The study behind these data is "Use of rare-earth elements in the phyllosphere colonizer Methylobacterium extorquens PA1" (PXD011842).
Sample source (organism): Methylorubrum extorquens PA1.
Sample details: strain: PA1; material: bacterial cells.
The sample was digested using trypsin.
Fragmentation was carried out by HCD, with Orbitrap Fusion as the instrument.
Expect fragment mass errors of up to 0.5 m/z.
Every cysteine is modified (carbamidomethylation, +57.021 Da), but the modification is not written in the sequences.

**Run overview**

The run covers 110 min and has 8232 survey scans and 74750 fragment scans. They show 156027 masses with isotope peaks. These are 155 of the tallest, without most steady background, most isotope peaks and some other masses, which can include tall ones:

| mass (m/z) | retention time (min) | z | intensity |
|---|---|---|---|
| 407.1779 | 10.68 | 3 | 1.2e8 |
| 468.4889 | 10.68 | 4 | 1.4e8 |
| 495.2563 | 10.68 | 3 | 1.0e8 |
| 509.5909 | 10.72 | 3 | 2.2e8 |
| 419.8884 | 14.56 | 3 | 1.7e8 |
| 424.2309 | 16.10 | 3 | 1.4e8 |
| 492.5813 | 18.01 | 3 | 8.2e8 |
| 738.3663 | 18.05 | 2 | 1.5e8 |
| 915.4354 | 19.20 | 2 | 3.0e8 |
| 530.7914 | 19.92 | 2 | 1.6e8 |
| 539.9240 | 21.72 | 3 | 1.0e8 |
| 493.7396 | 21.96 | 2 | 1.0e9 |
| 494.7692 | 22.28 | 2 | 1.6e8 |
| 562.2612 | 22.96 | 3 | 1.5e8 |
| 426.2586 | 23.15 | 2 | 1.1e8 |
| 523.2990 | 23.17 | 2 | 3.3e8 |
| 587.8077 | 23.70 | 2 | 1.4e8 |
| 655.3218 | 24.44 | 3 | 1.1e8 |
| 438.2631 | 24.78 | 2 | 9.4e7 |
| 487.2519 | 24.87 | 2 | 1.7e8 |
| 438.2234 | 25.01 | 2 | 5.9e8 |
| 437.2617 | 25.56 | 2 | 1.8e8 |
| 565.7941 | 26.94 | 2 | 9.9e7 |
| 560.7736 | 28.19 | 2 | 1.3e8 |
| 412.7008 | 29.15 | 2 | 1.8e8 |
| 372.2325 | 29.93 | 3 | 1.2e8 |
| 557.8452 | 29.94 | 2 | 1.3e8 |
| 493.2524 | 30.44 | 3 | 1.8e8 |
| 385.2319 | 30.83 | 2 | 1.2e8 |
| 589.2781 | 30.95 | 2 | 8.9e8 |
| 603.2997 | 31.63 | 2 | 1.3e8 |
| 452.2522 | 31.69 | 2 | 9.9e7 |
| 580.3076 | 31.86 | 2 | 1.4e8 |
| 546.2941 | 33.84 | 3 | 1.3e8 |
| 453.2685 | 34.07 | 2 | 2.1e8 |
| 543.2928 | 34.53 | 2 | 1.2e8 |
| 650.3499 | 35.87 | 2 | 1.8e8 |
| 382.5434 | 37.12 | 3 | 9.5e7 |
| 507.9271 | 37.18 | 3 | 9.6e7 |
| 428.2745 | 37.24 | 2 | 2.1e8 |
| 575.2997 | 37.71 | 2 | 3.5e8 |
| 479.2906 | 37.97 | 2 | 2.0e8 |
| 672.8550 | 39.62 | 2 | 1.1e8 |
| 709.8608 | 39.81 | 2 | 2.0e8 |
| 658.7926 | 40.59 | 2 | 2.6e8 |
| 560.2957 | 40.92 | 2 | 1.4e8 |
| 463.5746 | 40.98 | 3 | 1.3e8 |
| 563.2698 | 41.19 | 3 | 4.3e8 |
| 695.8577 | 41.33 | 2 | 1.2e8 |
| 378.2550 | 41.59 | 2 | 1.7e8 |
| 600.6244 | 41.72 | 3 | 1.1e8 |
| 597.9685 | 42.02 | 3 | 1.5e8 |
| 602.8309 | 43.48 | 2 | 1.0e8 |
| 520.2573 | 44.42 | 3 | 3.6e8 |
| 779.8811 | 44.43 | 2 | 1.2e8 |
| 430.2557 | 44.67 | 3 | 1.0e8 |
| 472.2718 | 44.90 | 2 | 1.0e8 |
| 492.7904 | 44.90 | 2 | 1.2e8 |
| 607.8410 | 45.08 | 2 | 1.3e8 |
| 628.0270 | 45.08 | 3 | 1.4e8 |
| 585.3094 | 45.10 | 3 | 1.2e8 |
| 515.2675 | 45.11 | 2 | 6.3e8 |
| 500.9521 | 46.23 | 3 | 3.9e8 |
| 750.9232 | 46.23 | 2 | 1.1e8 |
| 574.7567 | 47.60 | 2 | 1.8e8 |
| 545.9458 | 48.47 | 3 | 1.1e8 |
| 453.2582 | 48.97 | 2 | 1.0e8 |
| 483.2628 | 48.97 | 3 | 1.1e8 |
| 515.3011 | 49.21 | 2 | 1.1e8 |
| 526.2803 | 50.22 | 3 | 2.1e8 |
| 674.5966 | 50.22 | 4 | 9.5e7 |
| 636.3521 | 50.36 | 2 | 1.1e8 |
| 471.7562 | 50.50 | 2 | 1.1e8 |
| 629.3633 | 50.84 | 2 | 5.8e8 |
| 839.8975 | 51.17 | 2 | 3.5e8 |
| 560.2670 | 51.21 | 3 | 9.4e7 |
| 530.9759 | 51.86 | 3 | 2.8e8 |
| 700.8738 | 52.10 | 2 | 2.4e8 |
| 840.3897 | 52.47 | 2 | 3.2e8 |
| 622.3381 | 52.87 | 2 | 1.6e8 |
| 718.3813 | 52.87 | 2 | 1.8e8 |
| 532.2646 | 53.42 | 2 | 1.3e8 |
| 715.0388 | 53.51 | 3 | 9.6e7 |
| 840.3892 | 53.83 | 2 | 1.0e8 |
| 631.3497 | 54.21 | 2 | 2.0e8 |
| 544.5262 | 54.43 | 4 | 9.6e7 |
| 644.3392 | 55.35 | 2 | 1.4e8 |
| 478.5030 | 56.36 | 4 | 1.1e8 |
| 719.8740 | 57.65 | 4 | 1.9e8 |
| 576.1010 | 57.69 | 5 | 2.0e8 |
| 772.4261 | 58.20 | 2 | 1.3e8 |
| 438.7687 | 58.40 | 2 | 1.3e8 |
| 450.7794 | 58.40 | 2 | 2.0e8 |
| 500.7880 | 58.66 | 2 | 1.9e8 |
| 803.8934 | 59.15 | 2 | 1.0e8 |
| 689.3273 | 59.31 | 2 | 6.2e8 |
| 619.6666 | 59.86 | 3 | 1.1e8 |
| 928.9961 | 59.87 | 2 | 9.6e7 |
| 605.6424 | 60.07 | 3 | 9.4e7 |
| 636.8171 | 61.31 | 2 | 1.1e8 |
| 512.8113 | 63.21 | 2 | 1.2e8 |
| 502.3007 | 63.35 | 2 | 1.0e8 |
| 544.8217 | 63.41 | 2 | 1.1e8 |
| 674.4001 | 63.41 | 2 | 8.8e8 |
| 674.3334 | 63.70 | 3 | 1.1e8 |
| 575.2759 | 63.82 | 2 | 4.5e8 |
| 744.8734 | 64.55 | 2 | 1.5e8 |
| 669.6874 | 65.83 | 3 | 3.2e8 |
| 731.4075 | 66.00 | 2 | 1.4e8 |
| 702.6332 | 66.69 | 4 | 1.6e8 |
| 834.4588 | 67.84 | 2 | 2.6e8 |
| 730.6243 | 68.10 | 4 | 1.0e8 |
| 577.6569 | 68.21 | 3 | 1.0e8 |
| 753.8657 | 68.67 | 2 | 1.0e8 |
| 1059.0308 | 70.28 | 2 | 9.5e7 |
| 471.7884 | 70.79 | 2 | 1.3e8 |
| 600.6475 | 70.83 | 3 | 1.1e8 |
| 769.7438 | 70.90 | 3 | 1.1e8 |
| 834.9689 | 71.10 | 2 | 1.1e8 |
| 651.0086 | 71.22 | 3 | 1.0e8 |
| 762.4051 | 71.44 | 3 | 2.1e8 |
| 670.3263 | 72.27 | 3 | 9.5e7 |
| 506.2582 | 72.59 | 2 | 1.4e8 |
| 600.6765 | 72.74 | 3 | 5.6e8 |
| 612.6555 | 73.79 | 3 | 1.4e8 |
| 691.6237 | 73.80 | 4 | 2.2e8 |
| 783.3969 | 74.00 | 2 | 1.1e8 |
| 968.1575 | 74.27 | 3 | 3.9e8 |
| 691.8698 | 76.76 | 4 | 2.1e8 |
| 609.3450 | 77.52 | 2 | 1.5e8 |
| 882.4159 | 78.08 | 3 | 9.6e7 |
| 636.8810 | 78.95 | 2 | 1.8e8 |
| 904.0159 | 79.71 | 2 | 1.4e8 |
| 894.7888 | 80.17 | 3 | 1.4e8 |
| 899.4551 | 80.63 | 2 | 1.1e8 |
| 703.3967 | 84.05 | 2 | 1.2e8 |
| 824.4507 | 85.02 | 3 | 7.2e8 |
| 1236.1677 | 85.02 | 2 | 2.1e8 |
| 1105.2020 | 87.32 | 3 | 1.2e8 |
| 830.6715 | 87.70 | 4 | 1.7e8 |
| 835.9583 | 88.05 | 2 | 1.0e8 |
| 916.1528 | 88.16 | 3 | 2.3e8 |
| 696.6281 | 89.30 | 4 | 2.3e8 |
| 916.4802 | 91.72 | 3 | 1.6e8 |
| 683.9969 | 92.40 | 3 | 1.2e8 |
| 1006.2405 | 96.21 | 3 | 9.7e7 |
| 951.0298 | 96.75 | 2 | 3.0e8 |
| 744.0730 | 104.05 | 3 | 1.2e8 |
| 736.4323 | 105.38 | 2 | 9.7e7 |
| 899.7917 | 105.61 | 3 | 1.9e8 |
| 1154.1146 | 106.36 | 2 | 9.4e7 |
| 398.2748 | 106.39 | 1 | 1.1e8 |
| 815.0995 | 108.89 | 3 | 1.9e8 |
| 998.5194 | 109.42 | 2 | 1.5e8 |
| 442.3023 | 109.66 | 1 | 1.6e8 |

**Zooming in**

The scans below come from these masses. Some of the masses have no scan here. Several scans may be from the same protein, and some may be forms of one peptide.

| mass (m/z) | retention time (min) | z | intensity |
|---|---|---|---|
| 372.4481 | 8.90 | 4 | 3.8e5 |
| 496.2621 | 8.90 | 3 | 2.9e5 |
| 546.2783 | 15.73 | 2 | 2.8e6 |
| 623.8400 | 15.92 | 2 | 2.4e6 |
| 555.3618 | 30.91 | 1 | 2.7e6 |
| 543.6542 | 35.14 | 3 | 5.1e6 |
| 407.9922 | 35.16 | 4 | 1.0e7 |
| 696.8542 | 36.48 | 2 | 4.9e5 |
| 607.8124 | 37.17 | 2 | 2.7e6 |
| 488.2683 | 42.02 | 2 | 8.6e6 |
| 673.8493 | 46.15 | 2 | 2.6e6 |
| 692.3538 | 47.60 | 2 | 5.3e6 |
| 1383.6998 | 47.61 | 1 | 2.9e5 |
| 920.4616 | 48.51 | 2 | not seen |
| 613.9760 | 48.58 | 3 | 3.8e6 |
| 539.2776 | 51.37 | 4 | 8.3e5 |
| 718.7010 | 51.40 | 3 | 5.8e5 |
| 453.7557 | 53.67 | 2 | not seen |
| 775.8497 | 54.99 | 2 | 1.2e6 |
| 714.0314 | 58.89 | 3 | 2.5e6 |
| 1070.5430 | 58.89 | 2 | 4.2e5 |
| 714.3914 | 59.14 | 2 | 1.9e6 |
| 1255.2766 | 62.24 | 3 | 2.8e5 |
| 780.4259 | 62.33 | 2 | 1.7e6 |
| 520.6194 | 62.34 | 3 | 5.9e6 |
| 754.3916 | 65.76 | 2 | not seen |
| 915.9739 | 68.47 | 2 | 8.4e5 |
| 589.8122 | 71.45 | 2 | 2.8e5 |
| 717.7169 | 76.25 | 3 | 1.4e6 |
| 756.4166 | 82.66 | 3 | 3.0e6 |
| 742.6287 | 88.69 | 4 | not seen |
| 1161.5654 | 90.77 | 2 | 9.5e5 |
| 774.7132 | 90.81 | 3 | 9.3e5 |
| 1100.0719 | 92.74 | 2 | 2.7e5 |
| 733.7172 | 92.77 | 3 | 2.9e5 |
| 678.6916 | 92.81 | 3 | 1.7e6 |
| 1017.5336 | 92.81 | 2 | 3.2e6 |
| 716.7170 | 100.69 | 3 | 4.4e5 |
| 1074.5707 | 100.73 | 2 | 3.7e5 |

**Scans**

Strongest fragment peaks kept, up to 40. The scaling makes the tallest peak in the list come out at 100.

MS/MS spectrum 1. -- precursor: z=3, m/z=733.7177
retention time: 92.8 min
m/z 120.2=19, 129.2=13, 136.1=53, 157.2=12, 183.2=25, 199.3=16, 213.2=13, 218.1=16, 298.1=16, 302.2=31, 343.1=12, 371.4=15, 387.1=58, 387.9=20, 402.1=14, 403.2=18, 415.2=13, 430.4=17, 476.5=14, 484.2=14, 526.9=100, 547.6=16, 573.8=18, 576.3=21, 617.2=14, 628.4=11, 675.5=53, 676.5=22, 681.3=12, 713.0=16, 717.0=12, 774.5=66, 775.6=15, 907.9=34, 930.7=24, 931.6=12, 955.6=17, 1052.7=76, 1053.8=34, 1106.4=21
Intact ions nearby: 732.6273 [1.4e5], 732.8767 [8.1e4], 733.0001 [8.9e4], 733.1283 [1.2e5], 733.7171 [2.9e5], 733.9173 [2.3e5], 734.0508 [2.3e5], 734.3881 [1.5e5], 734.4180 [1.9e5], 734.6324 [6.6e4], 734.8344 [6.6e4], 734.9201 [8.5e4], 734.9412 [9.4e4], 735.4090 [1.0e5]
Assignment: YAGEFAAPDLAYGVVVSSAIAK (90%)
Assigned peaks: 120.2 = imm. F; 129.2 = y1-H2O; 136.1 = imm. Y; 218.1 = y2; 387.9 = y8(2+); 402.1 = y4; 403.2 = b4-H2O; 547.6 = y11(2+); 576.3 = y6; 675.5 = y7; 676.5 = y7 M+1; 774.5 = y8; 775.6 = y8 M+1; 930.7 = y10; 931.6 = y10 M+1; 1106.4 = b11

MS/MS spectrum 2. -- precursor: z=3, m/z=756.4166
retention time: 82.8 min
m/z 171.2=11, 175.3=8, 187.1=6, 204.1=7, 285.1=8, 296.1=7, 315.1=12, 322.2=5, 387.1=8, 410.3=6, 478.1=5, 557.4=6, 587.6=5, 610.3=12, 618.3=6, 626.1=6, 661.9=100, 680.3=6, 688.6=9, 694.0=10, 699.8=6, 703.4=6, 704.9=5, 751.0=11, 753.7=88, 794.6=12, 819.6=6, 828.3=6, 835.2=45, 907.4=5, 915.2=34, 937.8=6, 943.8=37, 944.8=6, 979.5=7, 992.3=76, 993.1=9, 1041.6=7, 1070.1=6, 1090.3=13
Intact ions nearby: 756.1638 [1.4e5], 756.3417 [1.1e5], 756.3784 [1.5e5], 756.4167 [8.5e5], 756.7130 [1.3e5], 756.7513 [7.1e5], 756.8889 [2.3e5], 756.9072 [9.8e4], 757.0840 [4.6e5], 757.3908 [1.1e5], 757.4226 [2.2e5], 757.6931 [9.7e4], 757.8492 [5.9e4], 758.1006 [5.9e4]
Assignment: VANPGCYPTGAIALLRPLVER (99%)
Assigned peaks: 171.2 = b2; 175.3 = y1; 285.1 = b3; 610.3 = y16(3+); 626.1 = y11(2+); 661.9 = y18(3+); 704.9 = y13(2+); 753.7 = y14(2+); 828.3 = b16(2+); 835.2 = y15(2+); 915.2 = y16(2+); 943.8 = y17(2+); 992.3 = y18(2+)

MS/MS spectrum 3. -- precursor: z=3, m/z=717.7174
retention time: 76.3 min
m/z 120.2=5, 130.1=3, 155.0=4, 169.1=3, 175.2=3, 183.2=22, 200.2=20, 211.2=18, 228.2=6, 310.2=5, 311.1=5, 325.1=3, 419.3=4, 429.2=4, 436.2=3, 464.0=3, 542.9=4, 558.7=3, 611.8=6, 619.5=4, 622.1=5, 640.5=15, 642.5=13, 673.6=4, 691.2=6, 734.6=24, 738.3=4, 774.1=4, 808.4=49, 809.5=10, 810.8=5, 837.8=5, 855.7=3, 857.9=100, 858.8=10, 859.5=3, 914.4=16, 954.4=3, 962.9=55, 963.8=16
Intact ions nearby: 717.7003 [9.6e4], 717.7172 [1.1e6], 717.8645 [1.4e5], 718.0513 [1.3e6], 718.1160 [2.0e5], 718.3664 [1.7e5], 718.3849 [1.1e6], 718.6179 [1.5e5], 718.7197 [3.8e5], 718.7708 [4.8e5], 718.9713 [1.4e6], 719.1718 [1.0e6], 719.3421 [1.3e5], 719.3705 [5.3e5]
Assignment: NLPIVFSTGYGGAGIREPFR (99%)
Assigned peaks: 120.2 = imm. F; 175.2 = y1; 200.2 = a2; 211.2 = b2-NH3; 228.2 = b2; 325.1 = b3; 419.3 = y3; 611.8 = y11(2+); 640.5 = y12(2+); 642.5 = y18(3+); 691.2 = y13(2+); 734.6 = y14(2+); 808.4 = y15(2+); 857.9 = y16(2+); 914.4 = y17(2+); 962.9 = y18(2+)

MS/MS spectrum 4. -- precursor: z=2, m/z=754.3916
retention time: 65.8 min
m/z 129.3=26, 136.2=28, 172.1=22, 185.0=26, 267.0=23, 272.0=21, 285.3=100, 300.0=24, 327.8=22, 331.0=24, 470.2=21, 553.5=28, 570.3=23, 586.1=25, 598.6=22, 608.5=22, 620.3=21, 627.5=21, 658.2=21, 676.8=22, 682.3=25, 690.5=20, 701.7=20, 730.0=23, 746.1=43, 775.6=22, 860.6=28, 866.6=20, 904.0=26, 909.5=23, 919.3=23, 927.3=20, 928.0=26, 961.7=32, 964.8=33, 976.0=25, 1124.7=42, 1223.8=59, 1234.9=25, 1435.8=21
Assignment: unassigned

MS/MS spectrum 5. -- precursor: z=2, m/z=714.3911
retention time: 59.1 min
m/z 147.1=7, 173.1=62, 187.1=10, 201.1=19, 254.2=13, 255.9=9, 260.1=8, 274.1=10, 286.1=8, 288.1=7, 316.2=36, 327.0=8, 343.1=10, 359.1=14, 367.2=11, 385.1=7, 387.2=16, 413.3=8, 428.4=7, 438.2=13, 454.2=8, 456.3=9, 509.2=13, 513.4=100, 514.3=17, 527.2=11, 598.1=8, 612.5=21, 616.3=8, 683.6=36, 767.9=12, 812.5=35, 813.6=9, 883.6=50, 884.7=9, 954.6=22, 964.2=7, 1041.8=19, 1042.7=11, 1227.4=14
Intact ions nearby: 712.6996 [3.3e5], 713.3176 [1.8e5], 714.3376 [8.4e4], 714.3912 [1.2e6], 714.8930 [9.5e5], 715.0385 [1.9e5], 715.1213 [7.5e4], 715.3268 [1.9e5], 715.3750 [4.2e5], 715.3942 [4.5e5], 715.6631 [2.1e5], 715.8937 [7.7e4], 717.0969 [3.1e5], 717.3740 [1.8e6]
Assignment: SIDASAAEAVPGVIK (99%)
Assigned peaks: 147.1 = y1; 173.1 = a2; 201.1 = b2; 260.1 = y2; 288.1 = a3; 316.2 = b3; 359.1 = y3 or a4; 387.2 = b4; 456.3 = b5-H2O; 513.4 = y5; 514.3 = y5 M+1; 527.2 = b6-H2O; 612.5 = y6; 616.3 = b7; 683.6 = y7; 812.5 = y8; 813.6 = y8 M+1; 883.6 = y9; 884.7 = y9 M+1; 954.6 = y10; 1041.8 = y11; 1042.7 = y11 M+1

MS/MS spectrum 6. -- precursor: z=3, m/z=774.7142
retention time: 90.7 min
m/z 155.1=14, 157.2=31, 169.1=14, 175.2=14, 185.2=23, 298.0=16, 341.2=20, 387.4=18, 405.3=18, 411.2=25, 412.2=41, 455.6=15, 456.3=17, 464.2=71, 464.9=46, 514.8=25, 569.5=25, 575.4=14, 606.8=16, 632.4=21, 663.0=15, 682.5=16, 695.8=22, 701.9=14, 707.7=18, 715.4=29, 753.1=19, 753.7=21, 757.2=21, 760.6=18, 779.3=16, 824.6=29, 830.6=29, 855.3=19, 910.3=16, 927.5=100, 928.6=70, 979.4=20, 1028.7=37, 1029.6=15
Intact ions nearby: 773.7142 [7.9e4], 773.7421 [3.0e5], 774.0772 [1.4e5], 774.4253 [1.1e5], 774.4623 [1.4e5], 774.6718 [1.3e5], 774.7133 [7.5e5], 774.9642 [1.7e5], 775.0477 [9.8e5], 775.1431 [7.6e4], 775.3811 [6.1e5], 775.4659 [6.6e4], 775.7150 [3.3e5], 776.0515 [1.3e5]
Assignment: IAPGWAYGFAEMTPDQAEVIR (90%)
Assigned peaks: 157.2 = a2 or y1-H2O; 175.2 = y1; 185.2 = b2; 387.4 = y3; 464.2 = y8(2+); 514.8 = y9(2+); 715.4 = y6; 830.6 = y7; 927.5 = y8; 928.6 = y8 M+1; 1028.7 = y9; 1029.6 = y9 M+1

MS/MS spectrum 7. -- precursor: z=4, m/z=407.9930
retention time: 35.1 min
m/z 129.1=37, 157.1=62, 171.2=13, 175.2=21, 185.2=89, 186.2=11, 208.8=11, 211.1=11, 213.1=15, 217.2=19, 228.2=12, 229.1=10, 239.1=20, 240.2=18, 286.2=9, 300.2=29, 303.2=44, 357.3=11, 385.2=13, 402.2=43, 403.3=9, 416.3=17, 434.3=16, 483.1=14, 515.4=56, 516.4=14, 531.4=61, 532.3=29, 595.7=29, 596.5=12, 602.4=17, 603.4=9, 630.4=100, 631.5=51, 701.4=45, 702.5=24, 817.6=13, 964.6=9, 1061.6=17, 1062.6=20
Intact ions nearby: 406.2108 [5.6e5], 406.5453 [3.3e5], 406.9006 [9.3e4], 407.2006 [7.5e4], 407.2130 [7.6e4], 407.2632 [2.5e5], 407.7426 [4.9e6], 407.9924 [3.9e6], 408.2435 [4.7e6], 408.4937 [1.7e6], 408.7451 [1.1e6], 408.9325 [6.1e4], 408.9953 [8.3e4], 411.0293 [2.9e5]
Assignment: LVVQKPFSQADLKR (99%)
Assigned peaks: 157.1 = y1-H2O; 175.2 = y1; 185.2 = a2; 208.8 = y3(2+); 213.1 = b2; 286.2 = y2-NH3; 303.2 = y2; 416.3 = y3; 483.1 = y8(2+); 531.4 = y4; 532.3 = y4 M+1; 595.7 = y10(2+); 602.4 = y5; 817.6 = y7; 964.6 = y8; 1061.6 = y9

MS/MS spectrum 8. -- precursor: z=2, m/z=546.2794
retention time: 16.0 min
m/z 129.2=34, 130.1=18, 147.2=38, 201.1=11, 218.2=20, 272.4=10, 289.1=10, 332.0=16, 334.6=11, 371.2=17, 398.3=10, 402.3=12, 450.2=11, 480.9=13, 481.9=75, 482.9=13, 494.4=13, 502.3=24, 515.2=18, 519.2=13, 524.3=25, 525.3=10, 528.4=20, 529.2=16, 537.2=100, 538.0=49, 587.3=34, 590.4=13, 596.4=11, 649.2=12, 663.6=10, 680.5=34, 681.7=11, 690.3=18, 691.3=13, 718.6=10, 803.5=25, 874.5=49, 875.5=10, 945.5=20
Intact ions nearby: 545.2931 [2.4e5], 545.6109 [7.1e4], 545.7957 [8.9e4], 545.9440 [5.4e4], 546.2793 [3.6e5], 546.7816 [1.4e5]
Assignment: ERTDGMLAAK (99%)
Assigned peaks: 129.2 = y1-H2O; 147.2 = y1; 218.2 = y2; 289.1 = y3; 402.3 = y4; 481.9 = y9(2+); 502.3 = b4; 537.2 = precursor-H2O(2+); 590.4 = y6; 690.3 = b6; 803.5 = b7; 874.5 = b8; 875.5 = b8 M+1; 945.5 = b9

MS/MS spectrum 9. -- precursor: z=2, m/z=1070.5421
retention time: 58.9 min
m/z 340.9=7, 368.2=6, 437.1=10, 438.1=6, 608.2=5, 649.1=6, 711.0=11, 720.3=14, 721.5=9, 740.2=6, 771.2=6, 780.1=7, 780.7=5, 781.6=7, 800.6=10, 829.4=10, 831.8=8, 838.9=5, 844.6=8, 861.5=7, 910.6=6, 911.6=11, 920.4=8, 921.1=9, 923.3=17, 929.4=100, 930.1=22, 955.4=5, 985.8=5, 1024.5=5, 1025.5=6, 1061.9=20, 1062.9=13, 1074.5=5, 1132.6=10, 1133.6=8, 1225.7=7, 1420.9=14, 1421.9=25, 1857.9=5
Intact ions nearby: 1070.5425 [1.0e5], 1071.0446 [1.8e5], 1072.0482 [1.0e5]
Assignment: GLIPSDHPVSINAVSGYSGGGR (90%)
Assigned peaks: 711.0 = y15(2+); 720.3 = b7; 740.2 = y8; 910.6 = y10; 929.4 = y19(2+); 985.8 = y20(2+); 1024.5 = y11; 1420.9 = y15

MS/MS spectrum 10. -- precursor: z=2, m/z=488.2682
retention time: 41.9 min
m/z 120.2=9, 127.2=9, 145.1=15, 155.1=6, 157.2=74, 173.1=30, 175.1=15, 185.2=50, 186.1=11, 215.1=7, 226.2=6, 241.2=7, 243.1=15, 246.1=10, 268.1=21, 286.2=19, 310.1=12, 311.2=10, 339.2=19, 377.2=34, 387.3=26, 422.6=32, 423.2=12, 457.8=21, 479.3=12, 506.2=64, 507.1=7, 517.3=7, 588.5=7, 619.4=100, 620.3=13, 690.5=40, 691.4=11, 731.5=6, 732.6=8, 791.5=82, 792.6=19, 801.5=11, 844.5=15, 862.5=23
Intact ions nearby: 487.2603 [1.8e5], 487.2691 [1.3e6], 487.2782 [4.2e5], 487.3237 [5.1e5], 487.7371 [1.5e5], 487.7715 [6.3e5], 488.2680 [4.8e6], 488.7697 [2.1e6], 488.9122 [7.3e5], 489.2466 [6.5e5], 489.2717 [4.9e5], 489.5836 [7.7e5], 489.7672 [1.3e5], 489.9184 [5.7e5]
Assignment: LATALEMAR (99%)
Assigned peaks: 157.2 = a2; 175.1 = y1; 185.2 = b2; 246.1 = y2; 268.1 = b3-H2O; 286.2 = b3; 339.2 = b4-H2O; 377.2 = y3; 387.3 = y7-H2O(2+); 479.3 = precursor-H2O(2+); 506.2 = y4; 507.1 = y4 M+1; 619.4 = y5; 620.3 = y5 M+1; 690.5 = y6; 691.4 = y6 M+1; 791.5 = y7; 792.6 = y7 M+1; 801.5 = b8; 844.5 = y8-H2O; 862.5 = y8

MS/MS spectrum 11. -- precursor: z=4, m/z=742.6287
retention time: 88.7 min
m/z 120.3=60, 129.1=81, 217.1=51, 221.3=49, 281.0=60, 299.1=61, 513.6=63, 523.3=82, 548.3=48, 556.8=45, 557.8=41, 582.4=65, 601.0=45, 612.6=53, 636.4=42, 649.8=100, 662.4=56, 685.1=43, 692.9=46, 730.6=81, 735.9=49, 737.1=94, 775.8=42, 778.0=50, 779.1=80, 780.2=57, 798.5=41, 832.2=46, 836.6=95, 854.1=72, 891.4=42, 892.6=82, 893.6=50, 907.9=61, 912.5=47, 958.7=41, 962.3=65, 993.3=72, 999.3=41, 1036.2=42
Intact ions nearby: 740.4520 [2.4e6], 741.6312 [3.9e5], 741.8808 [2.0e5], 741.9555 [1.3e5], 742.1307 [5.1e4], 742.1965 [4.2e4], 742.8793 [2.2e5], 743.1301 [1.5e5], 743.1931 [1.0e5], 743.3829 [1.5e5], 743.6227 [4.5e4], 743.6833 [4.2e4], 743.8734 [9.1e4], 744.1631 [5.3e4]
Assignment: TFKPEQQDALTETFGKYFVTLYANR (60%)
Assigned peaks: 120.3 = imm. F; 221.3 = a2; 523.3 = y4; 636.4 = y5; 836.6 = y7; 962.3 = y16(2+); 993.3 = b17(2+)

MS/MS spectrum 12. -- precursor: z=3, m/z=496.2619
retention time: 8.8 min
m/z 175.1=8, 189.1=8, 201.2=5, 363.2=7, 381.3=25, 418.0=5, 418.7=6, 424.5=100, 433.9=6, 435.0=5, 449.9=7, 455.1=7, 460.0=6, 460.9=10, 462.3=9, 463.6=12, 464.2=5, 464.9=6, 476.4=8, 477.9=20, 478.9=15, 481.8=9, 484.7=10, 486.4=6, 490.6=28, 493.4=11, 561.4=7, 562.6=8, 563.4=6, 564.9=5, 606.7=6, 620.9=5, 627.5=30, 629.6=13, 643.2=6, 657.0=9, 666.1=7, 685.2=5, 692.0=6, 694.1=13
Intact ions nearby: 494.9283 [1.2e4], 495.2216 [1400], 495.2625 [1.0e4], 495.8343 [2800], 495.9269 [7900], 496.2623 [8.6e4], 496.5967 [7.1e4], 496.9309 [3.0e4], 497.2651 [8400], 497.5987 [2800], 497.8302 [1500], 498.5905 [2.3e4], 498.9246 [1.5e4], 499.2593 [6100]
Assignment: SEERGPNRVVSTR (99%)
Assigned peaks: 175.1 = y1; 189.1 = a2; 363.2 = y3; 381.3 = y10(3+); 424.5 = y11(3+); 462.3 = y4; 463.6 = b8(2+); 464.9 = y8(2+); 490.6 = precursor-H2O(3+); 493.4 = y9(2+); 561.4 = y5; 562.6 = b10(2+) or y10-H2O(2+); 657.0 = b12(2+)

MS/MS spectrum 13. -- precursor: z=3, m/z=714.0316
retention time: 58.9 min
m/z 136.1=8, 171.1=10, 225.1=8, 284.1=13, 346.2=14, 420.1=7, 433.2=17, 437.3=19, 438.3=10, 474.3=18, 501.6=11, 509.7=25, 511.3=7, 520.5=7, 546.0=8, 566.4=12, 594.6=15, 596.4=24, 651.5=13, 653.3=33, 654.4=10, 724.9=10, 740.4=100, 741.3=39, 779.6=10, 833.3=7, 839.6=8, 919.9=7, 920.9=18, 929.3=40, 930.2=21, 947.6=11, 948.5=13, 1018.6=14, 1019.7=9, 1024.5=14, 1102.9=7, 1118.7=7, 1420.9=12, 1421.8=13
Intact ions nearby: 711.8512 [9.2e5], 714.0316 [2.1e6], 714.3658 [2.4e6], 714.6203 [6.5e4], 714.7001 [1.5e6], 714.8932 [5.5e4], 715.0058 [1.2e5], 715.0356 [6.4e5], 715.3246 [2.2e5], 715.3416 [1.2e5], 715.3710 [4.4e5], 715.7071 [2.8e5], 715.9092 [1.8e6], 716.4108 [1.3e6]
Same neutral mass as scan 9, at another charge and at about the same time. Shared peaks include scan 9's y8, y11, y15 and y19(2+).
Assignment: GLIPSDHPVSINAVSGYSGGGR (99%)
Assigned peaks: 136.1 = imm. Y; 171.1 = b2; 284.1 = b3; 346.2 = y4; 420.1 = y9(2+); 433.2 = y5; 596.4 = y6; 651.5 = b13(2+); 653.3 = y7; 654.4 = y7 M+1; 740.4 = y8; 741.3 = y8 M+1; 779.6 = y16(2+); 839.6 = y9; 919.9 = y19-H2O(2+); 929.3 = y19(2+); 1024.5 = y11; 1420.9 = y15; 1421.8 = y15 M+1

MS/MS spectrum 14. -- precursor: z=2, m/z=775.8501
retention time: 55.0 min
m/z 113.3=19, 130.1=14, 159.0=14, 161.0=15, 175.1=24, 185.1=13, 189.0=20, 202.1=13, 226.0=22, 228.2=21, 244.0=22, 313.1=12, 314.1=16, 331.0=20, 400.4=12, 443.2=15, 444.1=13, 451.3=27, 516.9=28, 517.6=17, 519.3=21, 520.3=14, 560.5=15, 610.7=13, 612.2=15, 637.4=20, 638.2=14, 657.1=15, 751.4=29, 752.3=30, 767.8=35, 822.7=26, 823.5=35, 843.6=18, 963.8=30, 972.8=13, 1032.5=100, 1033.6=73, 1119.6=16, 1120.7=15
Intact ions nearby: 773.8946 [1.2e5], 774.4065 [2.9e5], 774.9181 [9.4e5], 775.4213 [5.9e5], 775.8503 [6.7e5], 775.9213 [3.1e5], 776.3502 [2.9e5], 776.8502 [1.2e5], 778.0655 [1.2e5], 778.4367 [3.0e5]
Assignment: GMENSPLANADFER (99%)
Assigned peaks: 161.0 = a2; 175.1 = y1; 189.0 = b2; 451.3 = y3; 516.9 = y9(2+); 519.3 = b5; 560.5 = y10(2+); 637.4 = y5; 751.4 = y6; 767.8 = precursor-NH3(2+); 1032.5 = y9; 1033.6 = y9 M+1; 1119.6 = y10

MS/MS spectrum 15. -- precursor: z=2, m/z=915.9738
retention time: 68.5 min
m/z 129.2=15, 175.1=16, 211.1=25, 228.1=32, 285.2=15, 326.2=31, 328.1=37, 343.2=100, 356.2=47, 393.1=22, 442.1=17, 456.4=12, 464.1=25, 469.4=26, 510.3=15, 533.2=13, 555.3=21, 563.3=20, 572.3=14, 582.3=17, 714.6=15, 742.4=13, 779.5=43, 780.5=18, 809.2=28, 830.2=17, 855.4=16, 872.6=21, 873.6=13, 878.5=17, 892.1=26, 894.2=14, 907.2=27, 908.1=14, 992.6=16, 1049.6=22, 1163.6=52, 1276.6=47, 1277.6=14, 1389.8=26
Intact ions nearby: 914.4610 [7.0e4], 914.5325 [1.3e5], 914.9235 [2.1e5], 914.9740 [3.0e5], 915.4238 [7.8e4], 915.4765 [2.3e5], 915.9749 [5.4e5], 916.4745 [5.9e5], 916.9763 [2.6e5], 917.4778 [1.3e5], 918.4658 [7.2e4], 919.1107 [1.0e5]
Assignment: VQDVLLNGNVSEVASMR (99%)
Assigned peaks: 175.1 = y1; 211.1 = b2-NH3; 228.1 = b2; 326.2 = b3-NH3; 343.2 = b3; 393.1 = y3; 442.1 = b4; 464.1 = y4; 555.3 = b5; 563.3 = y5; 582.3 = y11(2+); 779.5 = y7; 780.5 = y7 M+1; 878.5 = y8; 907.2 = precursor-H2O(2+); 992.6 = y9; 1049.6 = y10; 1163.6 = y11; 1276.6 = y12; 1277.6 = y12 M+1; 1389.8 = y13

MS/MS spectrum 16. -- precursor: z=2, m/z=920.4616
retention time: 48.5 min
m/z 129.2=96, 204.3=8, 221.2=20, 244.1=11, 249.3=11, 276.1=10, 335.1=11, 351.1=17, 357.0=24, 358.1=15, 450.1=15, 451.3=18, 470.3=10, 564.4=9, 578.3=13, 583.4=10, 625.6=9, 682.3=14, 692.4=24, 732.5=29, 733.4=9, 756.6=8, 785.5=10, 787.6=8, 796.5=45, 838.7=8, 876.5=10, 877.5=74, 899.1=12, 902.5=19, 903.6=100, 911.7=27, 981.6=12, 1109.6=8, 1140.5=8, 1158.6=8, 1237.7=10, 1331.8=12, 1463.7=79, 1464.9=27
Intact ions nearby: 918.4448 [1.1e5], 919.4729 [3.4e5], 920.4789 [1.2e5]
Assignment: TFKPEQQDALTETFGK (99%)
Assigned peaks: 129.2 = y1-H2O; 204.3 = y2; 221.2 = a2; 249.3 = b2; 351.1 = y3; 564.4 = y5-NH3; 682.3 = y6; 732.5 = y13(2+); 787.6 = y14-H2O(2+); 796.5 = y14(2+); 911.7 = precursor-H2O(2+); 981.6 = y9; 1109.6 = y10; 1140.5 = b10-H2O; 1158.6 = b10; 1237.7 = y11; 1463.7 = y13; 1464.9 = y13 M+1

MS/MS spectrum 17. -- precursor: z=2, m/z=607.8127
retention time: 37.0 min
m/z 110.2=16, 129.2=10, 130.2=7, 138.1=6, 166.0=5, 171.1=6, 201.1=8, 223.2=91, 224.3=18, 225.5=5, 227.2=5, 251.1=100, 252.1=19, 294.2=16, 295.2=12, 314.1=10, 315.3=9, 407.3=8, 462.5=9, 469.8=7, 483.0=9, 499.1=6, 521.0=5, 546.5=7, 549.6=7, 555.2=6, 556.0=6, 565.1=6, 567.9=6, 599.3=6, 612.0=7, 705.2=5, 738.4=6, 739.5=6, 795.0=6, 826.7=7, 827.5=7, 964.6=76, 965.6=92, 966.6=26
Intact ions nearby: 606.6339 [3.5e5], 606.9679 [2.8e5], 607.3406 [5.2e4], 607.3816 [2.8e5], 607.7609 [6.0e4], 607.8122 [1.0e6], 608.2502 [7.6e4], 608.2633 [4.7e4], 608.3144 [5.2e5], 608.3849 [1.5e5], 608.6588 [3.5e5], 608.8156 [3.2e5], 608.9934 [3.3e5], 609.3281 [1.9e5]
Assignment: HLPEIEAYSR (90%)
Assigned peaks: 223.2 = a2; 251.1 = b2; 407.3 = y3-H2O; 483.0 = y8(2+); 738.4 = y6; 964.6 = y8

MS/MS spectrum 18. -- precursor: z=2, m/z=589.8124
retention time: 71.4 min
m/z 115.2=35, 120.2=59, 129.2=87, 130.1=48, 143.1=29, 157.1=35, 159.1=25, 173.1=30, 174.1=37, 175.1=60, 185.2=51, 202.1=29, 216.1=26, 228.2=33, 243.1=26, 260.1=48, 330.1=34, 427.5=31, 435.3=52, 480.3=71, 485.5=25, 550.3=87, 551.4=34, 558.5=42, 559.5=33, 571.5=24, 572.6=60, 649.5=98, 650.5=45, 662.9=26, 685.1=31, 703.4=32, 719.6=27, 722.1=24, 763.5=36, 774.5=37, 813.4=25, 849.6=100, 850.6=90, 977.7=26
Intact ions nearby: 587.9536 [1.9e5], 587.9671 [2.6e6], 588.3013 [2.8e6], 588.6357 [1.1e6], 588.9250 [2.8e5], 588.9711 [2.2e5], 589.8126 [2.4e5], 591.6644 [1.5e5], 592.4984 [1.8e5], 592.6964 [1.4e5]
Assignment: NSQSLVDLFR (99%)
Assigned peaks: 120.2 = imm. F; 157.1 = y1-H2O; 174.1 = a2; 175.1 = y1; 202.1 = b2; 330.1 = b3; 435.3 = y3; 550.3 = y4; 551.4 = y4 M+1; 649.5 = y5; 650.5 = y5 M+1; 849.6 = y7; 977.7 = y8

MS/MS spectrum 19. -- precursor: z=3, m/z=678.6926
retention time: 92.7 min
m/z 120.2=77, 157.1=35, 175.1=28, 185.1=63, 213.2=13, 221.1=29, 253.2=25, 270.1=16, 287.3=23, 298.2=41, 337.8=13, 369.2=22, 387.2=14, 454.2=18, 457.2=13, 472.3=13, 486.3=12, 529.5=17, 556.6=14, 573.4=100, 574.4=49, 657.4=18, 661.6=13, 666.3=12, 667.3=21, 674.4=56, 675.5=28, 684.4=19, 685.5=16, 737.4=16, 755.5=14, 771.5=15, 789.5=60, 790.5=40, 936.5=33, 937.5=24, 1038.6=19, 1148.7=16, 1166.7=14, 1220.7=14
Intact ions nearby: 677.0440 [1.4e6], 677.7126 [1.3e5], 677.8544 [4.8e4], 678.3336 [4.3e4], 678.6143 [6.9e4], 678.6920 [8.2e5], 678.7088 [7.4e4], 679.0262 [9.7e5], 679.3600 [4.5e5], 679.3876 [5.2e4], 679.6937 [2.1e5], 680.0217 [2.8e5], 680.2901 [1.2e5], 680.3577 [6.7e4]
Assignment: LAIVGETLAETFDTPAMVR (99%)
Assigned peaks: 120.2 = imm. F; 157.1 = a2 or y1-H2O; 175.1 = y1; 185.1 = b2; 287.3 = y5(2+); 298.2 = b3; 337.8 = y6(2+); 387.2 = y3-H2O; 454.2 = b5; 573.4 = y5; 574.4 = y5 M+1; 657.4 = y6-NH3; 666.3 = b7-H2O; 674.4 = y6; 675.5 = y6 M+1; 684.4 = b7; 789.5 = y7; 936.5 = y8; 937.5 = y8 M+1; 1166.7 = y10

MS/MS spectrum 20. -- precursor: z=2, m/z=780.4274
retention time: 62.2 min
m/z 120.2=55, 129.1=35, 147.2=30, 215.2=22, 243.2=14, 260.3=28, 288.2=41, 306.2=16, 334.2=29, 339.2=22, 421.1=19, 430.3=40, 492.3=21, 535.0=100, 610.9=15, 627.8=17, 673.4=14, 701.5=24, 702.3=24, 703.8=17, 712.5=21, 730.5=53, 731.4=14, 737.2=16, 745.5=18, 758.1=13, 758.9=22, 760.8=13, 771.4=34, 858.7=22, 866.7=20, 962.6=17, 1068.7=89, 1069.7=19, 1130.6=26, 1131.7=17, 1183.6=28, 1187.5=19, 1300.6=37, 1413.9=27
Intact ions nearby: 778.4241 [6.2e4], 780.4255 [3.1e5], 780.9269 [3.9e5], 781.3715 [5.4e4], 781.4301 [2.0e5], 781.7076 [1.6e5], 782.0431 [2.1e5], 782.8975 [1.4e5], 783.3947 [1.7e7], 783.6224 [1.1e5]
Assignment: ASFADPLKGGADGLLK (99%)
Assigned peaks: 120.2 = imm. F; 129.1 = y1-H2O; 147.2 = y1; 243.2 = y2-NH3; 260.3 = y2; 288.2 = b3-H2O; 306.2 = b3; 430.3 = y4; 492.3 = b5; 535.0 = y11(2+); 627.8 = y13(2+); 673.4 = y7; 701.5 = y14(2+); 702.3 = b7; 712.5 = y8-H2O; 730.5 = y8; 731.4 = y8 M+1; 771.4 = precursor-H2O(2+); 858.7 = y9; 1068.7 = y11; 1069.7 = y11 M+1; 1130.6 = b12; 1131.7 = b12 M+1; 1183.6 = y12; 1187.5 = b13; 1300.6 = b14; 1413.9 = b15

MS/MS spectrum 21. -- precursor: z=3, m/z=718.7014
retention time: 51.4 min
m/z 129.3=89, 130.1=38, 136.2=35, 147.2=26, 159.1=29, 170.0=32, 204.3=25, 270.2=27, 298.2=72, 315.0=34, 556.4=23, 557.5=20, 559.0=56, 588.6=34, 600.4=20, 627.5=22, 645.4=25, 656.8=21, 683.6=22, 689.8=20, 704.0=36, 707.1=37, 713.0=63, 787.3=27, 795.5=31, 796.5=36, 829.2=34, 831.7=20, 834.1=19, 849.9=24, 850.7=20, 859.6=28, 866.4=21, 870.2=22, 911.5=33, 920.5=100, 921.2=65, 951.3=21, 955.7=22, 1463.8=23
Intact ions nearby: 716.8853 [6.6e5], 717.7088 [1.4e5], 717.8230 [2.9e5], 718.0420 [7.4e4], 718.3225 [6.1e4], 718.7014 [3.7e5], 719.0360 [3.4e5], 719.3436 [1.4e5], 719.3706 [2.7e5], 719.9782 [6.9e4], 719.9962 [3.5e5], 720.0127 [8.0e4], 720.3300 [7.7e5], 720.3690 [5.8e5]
Compared with scan 16, this peptide measures about 314.17 Da heavier. Recurring here: scan 16's y2, y13 and y14(2+).
Assignment: WKTFKPEQQDALTETFGK (99%)
Assigned peaks: 129.3 = y1-H2O; 147.2 = y1; 159.1 = imm. W; 204.3 = y2; 298.2 = b2-NH3; 315.0 = b2; 656.8 = y17(3+); 713.0 = precursor-H2O(3+); 787.3 = b13(2+) or y14-H2O(2+); 795.5 = y7; 796.5 = y14(2+); 866.4 = y8; 870.2 = y15(2+); 920.5 = y16(2+); 1463.8 = y13

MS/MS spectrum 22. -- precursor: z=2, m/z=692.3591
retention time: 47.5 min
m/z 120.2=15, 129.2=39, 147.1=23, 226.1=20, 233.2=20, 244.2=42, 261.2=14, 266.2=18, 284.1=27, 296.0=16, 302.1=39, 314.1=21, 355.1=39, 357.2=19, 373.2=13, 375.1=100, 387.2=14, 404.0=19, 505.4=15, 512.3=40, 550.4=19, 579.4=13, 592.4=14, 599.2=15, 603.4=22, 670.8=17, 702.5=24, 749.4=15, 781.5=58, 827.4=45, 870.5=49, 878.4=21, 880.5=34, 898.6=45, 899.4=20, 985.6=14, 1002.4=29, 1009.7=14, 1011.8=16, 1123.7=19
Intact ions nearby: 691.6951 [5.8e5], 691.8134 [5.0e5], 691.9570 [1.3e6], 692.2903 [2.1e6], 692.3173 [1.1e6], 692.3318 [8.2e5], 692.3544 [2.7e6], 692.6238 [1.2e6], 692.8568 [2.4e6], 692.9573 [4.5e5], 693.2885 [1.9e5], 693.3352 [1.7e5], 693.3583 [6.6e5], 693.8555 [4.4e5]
Assignment: ETAALADSLPGGGPK (99%)
Assigned peaks: 129.2 = y1-H2O; 147.1 = y1; 226.1 = y2-H2O; 244.2 = y2; 284.1 = b3-H2O; 302.1 = b3; 355.1 = b4-H2O; 357.2 = y8(2+); 373.2 = b4; 512.3 = y6; 827.4 = y9; 898.6 = y10

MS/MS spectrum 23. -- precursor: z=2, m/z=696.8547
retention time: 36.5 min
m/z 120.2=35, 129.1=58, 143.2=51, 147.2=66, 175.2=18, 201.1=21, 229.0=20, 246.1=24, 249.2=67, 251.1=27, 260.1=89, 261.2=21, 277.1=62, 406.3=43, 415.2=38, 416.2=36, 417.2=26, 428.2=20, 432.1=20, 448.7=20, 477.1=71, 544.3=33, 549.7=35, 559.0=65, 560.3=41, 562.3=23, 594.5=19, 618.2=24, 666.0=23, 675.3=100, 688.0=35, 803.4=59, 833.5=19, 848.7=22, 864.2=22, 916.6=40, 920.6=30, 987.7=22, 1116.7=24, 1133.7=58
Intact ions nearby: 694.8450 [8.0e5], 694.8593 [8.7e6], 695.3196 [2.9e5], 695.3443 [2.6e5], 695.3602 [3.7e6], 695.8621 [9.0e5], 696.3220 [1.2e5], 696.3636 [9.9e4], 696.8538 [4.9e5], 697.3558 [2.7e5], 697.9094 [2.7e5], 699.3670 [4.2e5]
Assignment: FEEALKN(deam)GAGDLK (99%)
Assigned peaks: 129.1 = y1-H2O; 147.2 = y1; 249.2 = a2; 260.1 = y2; 277.1 = b2; 406.3 = b3; 432.1 = y4; 477.1 = b4; 559.0 = y11(2+); 560.3 = y6; 562.3 = a5; 675.3 = y7; 688.0 = precursor-H2O(2+); 803.4 = y8; 833.5 = b7; 916.6 = y9; 987.7 = y10; 1116.7 = y11; 1133.7 = b11

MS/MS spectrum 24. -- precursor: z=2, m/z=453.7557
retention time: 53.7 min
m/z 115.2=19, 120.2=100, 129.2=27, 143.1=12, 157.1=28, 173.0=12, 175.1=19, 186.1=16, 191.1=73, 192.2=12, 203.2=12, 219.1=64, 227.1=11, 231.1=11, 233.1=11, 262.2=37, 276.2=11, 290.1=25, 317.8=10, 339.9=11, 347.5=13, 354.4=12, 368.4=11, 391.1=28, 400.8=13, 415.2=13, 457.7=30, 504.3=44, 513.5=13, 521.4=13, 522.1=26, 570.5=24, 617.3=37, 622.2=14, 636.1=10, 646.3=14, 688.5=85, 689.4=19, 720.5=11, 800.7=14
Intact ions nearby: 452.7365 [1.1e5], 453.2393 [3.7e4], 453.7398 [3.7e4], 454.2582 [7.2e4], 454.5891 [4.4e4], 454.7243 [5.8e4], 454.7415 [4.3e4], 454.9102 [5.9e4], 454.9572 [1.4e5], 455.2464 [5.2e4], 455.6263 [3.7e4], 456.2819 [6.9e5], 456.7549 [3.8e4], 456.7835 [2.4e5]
Assignment: AFALLESR (99%)
Assigned peaks: 120.2 = imm. F; 157.1 = y1-H2O; 175.1 = y1; 191.1 = a2; 219.1 = b2; 262.2 = y2 or a3; 290.1 = b3; 391.1 = y3; 504.3 = y4; 617.3 = y5; 688.5 = y6; 689.4 = y6 M+1

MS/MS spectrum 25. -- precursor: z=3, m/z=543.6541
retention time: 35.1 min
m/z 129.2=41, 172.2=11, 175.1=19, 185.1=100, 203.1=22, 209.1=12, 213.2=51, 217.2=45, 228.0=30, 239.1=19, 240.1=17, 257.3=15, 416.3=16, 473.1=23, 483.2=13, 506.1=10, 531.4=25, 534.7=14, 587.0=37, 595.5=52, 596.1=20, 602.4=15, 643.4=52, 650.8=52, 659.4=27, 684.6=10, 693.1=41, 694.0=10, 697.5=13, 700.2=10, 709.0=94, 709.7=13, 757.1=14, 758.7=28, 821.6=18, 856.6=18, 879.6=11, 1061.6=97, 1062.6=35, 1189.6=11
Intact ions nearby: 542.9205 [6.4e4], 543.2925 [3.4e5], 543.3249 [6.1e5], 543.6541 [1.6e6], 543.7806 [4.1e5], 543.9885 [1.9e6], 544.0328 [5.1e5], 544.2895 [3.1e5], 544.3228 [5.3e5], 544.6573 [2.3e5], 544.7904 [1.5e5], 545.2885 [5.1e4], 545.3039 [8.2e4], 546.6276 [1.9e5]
Same neutral mass as scan 7, in a different charge state and at about the same time. Recurring here: that scan's b2, y1, y3, y4, y5, y8(2+), y9 and y10(2+).
Assignment: LVVQKPFSQADLKR (99%)
Assigned peaks: 175.1 = y1; 185.1 = a2; 213.2 = b2; 416.3 = y3; 473.1 = y12(3+); 483.2 = y8(2+); 506.1 = y13(3+) or b9-NH3(2+); 531.4 = y4; 595.5 = y10(2+); 602.4 = y5; 659.4 = y11(2+); 709.0 = y12(2+); 758.7 = y13(2+); 1061.6 = y9; 1062.6 = y9 M+1; 1189.6 = y10

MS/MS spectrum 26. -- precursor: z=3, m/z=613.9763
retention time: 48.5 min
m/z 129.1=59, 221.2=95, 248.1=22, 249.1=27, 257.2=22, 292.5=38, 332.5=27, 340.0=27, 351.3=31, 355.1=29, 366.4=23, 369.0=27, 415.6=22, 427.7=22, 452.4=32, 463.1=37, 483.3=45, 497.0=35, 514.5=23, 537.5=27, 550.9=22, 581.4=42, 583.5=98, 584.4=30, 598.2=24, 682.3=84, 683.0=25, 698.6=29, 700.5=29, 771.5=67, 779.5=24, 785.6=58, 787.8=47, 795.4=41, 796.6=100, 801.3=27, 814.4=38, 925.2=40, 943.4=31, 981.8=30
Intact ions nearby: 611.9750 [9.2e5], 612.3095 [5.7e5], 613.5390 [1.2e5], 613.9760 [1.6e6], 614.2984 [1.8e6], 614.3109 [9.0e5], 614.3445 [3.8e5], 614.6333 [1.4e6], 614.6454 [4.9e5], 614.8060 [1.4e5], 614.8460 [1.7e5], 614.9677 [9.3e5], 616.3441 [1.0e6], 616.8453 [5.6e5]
Same neutral mass as scan 16, at another charge and at about the same time. Shared peaks include that scan's b2, y3, y6, y9 and y14(2+).
Assignment: TFKPEQQDALTETFGK (99%)
Assigned peaks: 129.1 = y1-H2O; 221.2 = a2; 249.1 = b2; 351.3 = y3; 366.4 = b6(2+); 452.4 = y4; 514.5 = b9-H2O(2+); 581.4 = y5; 682.3 = y6; 795.4 = y7; 796.6 = y14(2+); 981.8 = y9

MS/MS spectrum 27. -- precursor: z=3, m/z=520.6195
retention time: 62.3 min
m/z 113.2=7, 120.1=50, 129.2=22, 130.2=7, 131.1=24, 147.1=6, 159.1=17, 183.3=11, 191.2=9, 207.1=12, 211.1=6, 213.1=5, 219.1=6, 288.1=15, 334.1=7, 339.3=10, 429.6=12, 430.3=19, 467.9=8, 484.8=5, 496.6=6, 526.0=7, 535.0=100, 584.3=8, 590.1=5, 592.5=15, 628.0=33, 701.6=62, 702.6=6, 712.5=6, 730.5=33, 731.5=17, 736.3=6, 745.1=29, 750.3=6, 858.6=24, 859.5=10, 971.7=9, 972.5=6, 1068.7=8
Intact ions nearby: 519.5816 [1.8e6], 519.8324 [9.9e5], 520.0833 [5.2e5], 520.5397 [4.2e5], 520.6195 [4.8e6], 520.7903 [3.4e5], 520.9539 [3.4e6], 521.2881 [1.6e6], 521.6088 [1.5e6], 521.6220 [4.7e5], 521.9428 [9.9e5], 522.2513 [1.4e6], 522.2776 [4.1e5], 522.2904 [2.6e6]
Same neutral mass as scan 20, at another charge and at about the same time. The peaks in common include scan 20's y1, y4, y8, y9, y11, y11(2+), y13(2+) and y14(2+).
Assignment: ASFADPLKGGADGLLK (99%)
Assigned peaks: 120.1 = imm. F; 129.2 = y1-H2O; 131.1 = a2; 147.1 = y1; 159.1 = b2; 429.6 = y9(2+); 430.3 = y4; 526.0 = y11-H2O(2+); 535.0 = y11(2+); 592.5 = y12(2+); 628.0 = y13(2+); 701.6 = y14(2+); 712.5 = y8-H2O; 730.5 = y8; 731.5 = y8 M+1; 745.1 = y15(2+); 858.6 = y9; 859.5 = y9 M+1; 971.7 = y10; 972.5 = y10 M+1; 1068.7 = y11

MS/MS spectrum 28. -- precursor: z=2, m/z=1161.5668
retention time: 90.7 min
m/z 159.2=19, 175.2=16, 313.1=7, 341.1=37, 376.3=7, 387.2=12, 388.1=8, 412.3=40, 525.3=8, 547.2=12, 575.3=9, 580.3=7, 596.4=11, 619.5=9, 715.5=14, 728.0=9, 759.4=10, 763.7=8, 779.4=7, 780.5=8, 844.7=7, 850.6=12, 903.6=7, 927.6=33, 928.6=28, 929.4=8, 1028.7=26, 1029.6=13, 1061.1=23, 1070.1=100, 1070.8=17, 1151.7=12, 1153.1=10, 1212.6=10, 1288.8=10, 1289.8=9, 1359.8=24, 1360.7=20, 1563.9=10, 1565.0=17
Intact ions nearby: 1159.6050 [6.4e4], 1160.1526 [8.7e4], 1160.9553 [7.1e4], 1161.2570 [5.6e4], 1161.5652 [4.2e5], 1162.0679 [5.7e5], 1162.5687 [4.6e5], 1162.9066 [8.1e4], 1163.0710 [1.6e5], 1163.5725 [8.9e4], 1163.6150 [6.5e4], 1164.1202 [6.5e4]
The same neutral mass as scan 6, in a different charge state and at about the same time. The peaks in common include scan 6's y1, y3, y6, y8 and y9.
Assignment: IAPGWAYGFAEMTPDQAEVIR (99%)
Assigned peaks: 159.2 = imm. W; 175.2 = y1; 387.2 = y3; 525.3 = b5; 580.3 = y10(2+); 596.4 = b6; 715.5 = y6; 759.4 = b7; 927.6 = y8; 1028.7 = y9; 1029.6 = y9 M+1; 1288.8 = y11; 1289.8 = y11 M+1; 1359.8 = y12; 1360.7 = y12 M+1; 1563.9 = y14

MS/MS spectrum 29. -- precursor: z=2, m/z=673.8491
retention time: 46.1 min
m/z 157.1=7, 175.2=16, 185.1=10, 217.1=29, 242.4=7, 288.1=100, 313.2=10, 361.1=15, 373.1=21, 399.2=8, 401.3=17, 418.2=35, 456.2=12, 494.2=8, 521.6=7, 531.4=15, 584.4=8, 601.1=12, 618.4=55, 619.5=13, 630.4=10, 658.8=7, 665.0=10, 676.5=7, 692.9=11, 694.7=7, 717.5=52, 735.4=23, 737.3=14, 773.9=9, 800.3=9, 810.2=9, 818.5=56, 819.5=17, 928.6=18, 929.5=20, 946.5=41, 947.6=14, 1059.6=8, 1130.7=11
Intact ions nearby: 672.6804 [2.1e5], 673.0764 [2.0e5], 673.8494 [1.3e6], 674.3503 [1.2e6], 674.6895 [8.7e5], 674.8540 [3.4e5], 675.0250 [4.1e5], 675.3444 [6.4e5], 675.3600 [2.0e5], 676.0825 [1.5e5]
Assignment: SEALQTVSLGADR (99%)
Assigned peaks: 157.1 = y1-H2O; 175.2 = y1; 217.1 = b2; 288.1 = b3; 361.1 = y3; 373.1 = a4; 401.3 = b4; 418.2 = y4; 521.6 = y10-H2O(2+); 531.4 = y5; 618.4 = y6; 619.5 = y6 M+1; 630.4 = b6; 665.0 = precursor-H2O(2+); 717.5 = y7; 818.5 = y8; 819.5 = y8 M+1; 928.6 = y9-H2O; 929.5 = b9; 946.5 = y9; 947.6 = y9 M+1; 1059.6 = y10; 1130.7 = y11

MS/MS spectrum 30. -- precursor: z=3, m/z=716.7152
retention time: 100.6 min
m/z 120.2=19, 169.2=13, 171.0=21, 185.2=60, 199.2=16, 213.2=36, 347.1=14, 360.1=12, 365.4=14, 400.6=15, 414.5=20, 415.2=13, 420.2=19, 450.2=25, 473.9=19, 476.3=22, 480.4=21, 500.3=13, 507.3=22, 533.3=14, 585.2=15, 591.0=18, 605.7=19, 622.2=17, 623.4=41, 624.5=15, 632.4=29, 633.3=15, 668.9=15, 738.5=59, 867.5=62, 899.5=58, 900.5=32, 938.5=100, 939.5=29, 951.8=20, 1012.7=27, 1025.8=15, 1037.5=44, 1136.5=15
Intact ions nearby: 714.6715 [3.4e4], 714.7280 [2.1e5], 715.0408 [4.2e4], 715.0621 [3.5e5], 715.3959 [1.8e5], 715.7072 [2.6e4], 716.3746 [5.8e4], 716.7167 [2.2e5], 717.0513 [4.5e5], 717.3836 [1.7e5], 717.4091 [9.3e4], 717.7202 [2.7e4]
Assignment: IVFSGQPVALVVAEDFETAR (99%)
Assigned peaks: 120.2 = imm. F; 185.2 = a2; 213.2 = b2; 347.1 = y3; 365.4 = b7(2+); 476.3 = y4; 623.4 = y5; 624.5 = y5 M+1; 632.4 = b6; 633.3 = b6 M+1; 738.5 = y6; 867.5 = y7; 899.5 = b9; 900.5 = b9 M+1; 938.5 = y8; 939.5 = y8 M+1; 1012.7 = b10; 1037.5 = y9; 1136.5 = y10

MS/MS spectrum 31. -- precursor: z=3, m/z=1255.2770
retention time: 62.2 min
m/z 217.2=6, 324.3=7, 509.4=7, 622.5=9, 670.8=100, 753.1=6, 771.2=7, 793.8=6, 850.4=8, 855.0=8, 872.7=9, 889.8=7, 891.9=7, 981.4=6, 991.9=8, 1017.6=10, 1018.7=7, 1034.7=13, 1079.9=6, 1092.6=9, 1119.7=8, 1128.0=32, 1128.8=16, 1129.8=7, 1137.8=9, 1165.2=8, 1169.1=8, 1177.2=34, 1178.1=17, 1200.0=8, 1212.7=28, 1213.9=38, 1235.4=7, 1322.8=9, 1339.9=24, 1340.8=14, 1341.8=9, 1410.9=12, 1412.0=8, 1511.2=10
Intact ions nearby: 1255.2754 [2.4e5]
Assignment: VITHENRPATSDNPEDYQDAVAPPGAPFQALATNR isolated at M+1 (55%)
Assigned peaks: 509.4 = y9(2+); 670.8 = y13(2+); 850.4 = b7; 1017.6 = y9; 1034.7 = b18(2+); 1119.7 = b10; 1128.0 = b20(2+); 1177.2 = b21(2+); 1212.7 = b22(2+) or y23-H2O(2+); 1322.8 = y25(2+) or y13-NH3; 1339.9 = y13; 1340.8 = y13 M+1; 1410.9 = y14; 1412.0 = y14 M+1

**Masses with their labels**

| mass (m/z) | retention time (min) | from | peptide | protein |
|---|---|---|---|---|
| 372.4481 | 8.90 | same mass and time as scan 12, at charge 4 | SEERGPNRVVSTR | Toluene tolerance protein (A0A1S1P7T9) |
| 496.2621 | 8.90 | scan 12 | SEERGPNRVVSTR | Toluene tolerance protein (A0A1S1P7T9) |
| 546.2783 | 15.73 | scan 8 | ERTDGMLAAK | Toluene tolerance protein (A0A1S1P7T9) |
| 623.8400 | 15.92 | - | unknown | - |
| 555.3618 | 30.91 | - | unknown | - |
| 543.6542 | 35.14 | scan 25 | LVVQKPFSQADLKR | Response regulator (A0A1S1P2M2) |
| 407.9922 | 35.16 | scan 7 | LVVQKPFSQADLKR | Response regulator (A0A1S1P2M2) |
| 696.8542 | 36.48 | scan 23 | FEEALKN(deam)GAGDLK | Toluene tolerance protein (A0A1S1P7T9) |
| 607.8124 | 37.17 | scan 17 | HLPEIEAYSR | argC |
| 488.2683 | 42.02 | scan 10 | LATALEMAR | Response regulator (A0A1S1P2M2) |
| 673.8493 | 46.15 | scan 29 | SEALQTVSLGADR | Xanthine dehydrogenase family protein molybdopterin-binding subunit (A0AAX3WJ25) |
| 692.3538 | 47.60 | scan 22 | ETAALADSLPGGGPK | argC |
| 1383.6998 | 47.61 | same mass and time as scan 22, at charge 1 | ETAALADSLPGGGPK | argC |
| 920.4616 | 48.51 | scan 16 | TFKPEQQDALTETFGK | Toluene tolerance protein (A0A1S1P7T9) |
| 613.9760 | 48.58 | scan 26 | TFKPEQQDALTETFGK | Toluene tolerance protein (A0A1S1P7T9) |
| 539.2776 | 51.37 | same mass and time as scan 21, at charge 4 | WKTFKPEQQDALTETFGK | Toluene tolerance protein (A0A1S1P7T9) |
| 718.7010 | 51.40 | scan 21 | WKTFKPEQQDALTETFGK | Toluene tolerance protein (A0A1S1P7T9) |
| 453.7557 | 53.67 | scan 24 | AFALLESR | ATPase (A0AAX3WL58) |
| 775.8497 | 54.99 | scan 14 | GMENSPLANADFER | Xanthine dehydrogenase family protein molybdopterin-binding subunit (A0AAX3WJ25) |
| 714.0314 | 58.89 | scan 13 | GLIPSDHPVSINAVSGYSGGGR | argC |
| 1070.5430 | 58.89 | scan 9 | GLIPSDHPVSINAVSGYSGGGR | argC |
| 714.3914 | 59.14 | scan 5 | SIDASAAEAVPGVIK | Xanthine dehydrogenase family protein molybdopterin-binding subunit (A0AAX3WJ25) |
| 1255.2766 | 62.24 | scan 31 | VITHENRPATSDNPEDYQDAVAPPGAPFQALATNR isolated at M+1 (uncertain) | Xanthine dehydrogenase family protein molybdopterin-binding subunit (A0AAX3WJ25), if the peptide is right |
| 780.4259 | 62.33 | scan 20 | ASFADPLKGGADGLLK | Toluene tolerance protein (A0A1S1P7T9) |
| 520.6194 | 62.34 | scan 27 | ASFADPLKGGADGLLK | Toluene tolerance protein (A0A1S1P7T9) |
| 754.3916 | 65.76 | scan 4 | unknown | - |
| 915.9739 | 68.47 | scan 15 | VQDVLLNGNVSEVASMR | Toluene tolerance protein (A0A1S1P7T9) |
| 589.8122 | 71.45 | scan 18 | NSQSLVDLFR | ATPase (A0AAX3WL58) |
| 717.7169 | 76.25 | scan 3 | NLPIVFSTGYGGAGIREPFR | Response regulator (A0A1S1P2M2) |
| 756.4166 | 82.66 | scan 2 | VANPGCYPTGAIALLRPLVER | argC |
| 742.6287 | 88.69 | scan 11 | TFKPEQQDALTETFGKYFVTLYANR (uncertain) | Toluene tolerance protein (A0A1S1P7T9), if the peptide is right |
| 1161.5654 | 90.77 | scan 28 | IAPGWAYGFAEMTPDQAEVIR | argC |
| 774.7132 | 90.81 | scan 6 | IAPGWAYGFAEMTPDQAEVIR | argC |
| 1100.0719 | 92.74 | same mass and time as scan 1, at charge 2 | YAGEFAAPDLAYGVVVSSAIAK | Xanthine dehydrogenase family protein molybdopterin-binding subunit (A0AAX3WJ25) |
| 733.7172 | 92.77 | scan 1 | YAGEFAAPDLAYGVVVSSAIAK | Xanthine dehydrogenase family protein molybdopterin-binding subunit (A0AAX3WJ25) |
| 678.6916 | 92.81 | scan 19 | LAIVGETLAETFDTPAMVR | Toluene tolerance protein (A0A1S1P7T9) |
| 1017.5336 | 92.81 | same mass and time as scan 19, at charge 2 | LAIVGETLAETFDTPAMVR | Toluene tolerance protein (A0A1S1P7T9) |
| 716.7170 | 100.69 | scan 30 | IVFSGQPVALVVAEDFETAR | Xanthine dehydrogenase family protein molybdopterin-binding subunit (A0AAX3WJ25) |
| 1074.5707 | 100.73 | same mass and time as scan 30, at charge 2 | IVFSGQPVALVVAEDFETAR | Xanthine dehydrogenase family protein molybdopterin-binding subunit (A0AAX3WJ25) |

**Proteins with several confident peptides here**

- Scans 1, 5, 14, 29 and 30: 5 peptides of Xanthine dehydrogenase family protein molybdopterin-binding subunit (KEC54_04175, A0AAX3WJ25, Methylorubrum extorquens). These scans cover residues 34-55, 60-74, 110-129, 293-305 and 546-559 of its 753 residues. Scan 31 may belong here too.
- Scans 2, 6, 9, 13, 17, 22 and 28: 5 peptides of N-acetyl-gamma-glutamyl-phosphate reductase (argC, A0A1S1P5A1, Methylorubrum extorquens). These scans cover residues 70-84, 94-114, 119-161 and 186-195 of its 314 residues.
- Scans 3, 7, 10 and 25: 3 peptides of Response regulator (BK022_19135, A0A1S1P2M2, Methylorubrum extorquens). These scans cover residues 46-54, 83-102 and 105-118 of its 130 residues.
- Scans 8, 12, 15, 16, 19, 20, 21, 23, 26 and 27: 8 peptides of Toluene tolerance protein (BK022_15505, A0A1S1P7T9, Methylorubrum extorquens). These scans cover residues 43-55, 58-76, 83-100, 124-136, 157-189 and 193-202 of its 207 residues. Scan 11 may belong here too.
- Scans 18 and 24: 2 peptides of ATPase (KEC54_12250, A0AAX3WL58, Methylorubrum extorquens). These scans cover residues 529-536 and 1078-1087 of its 1159 residues.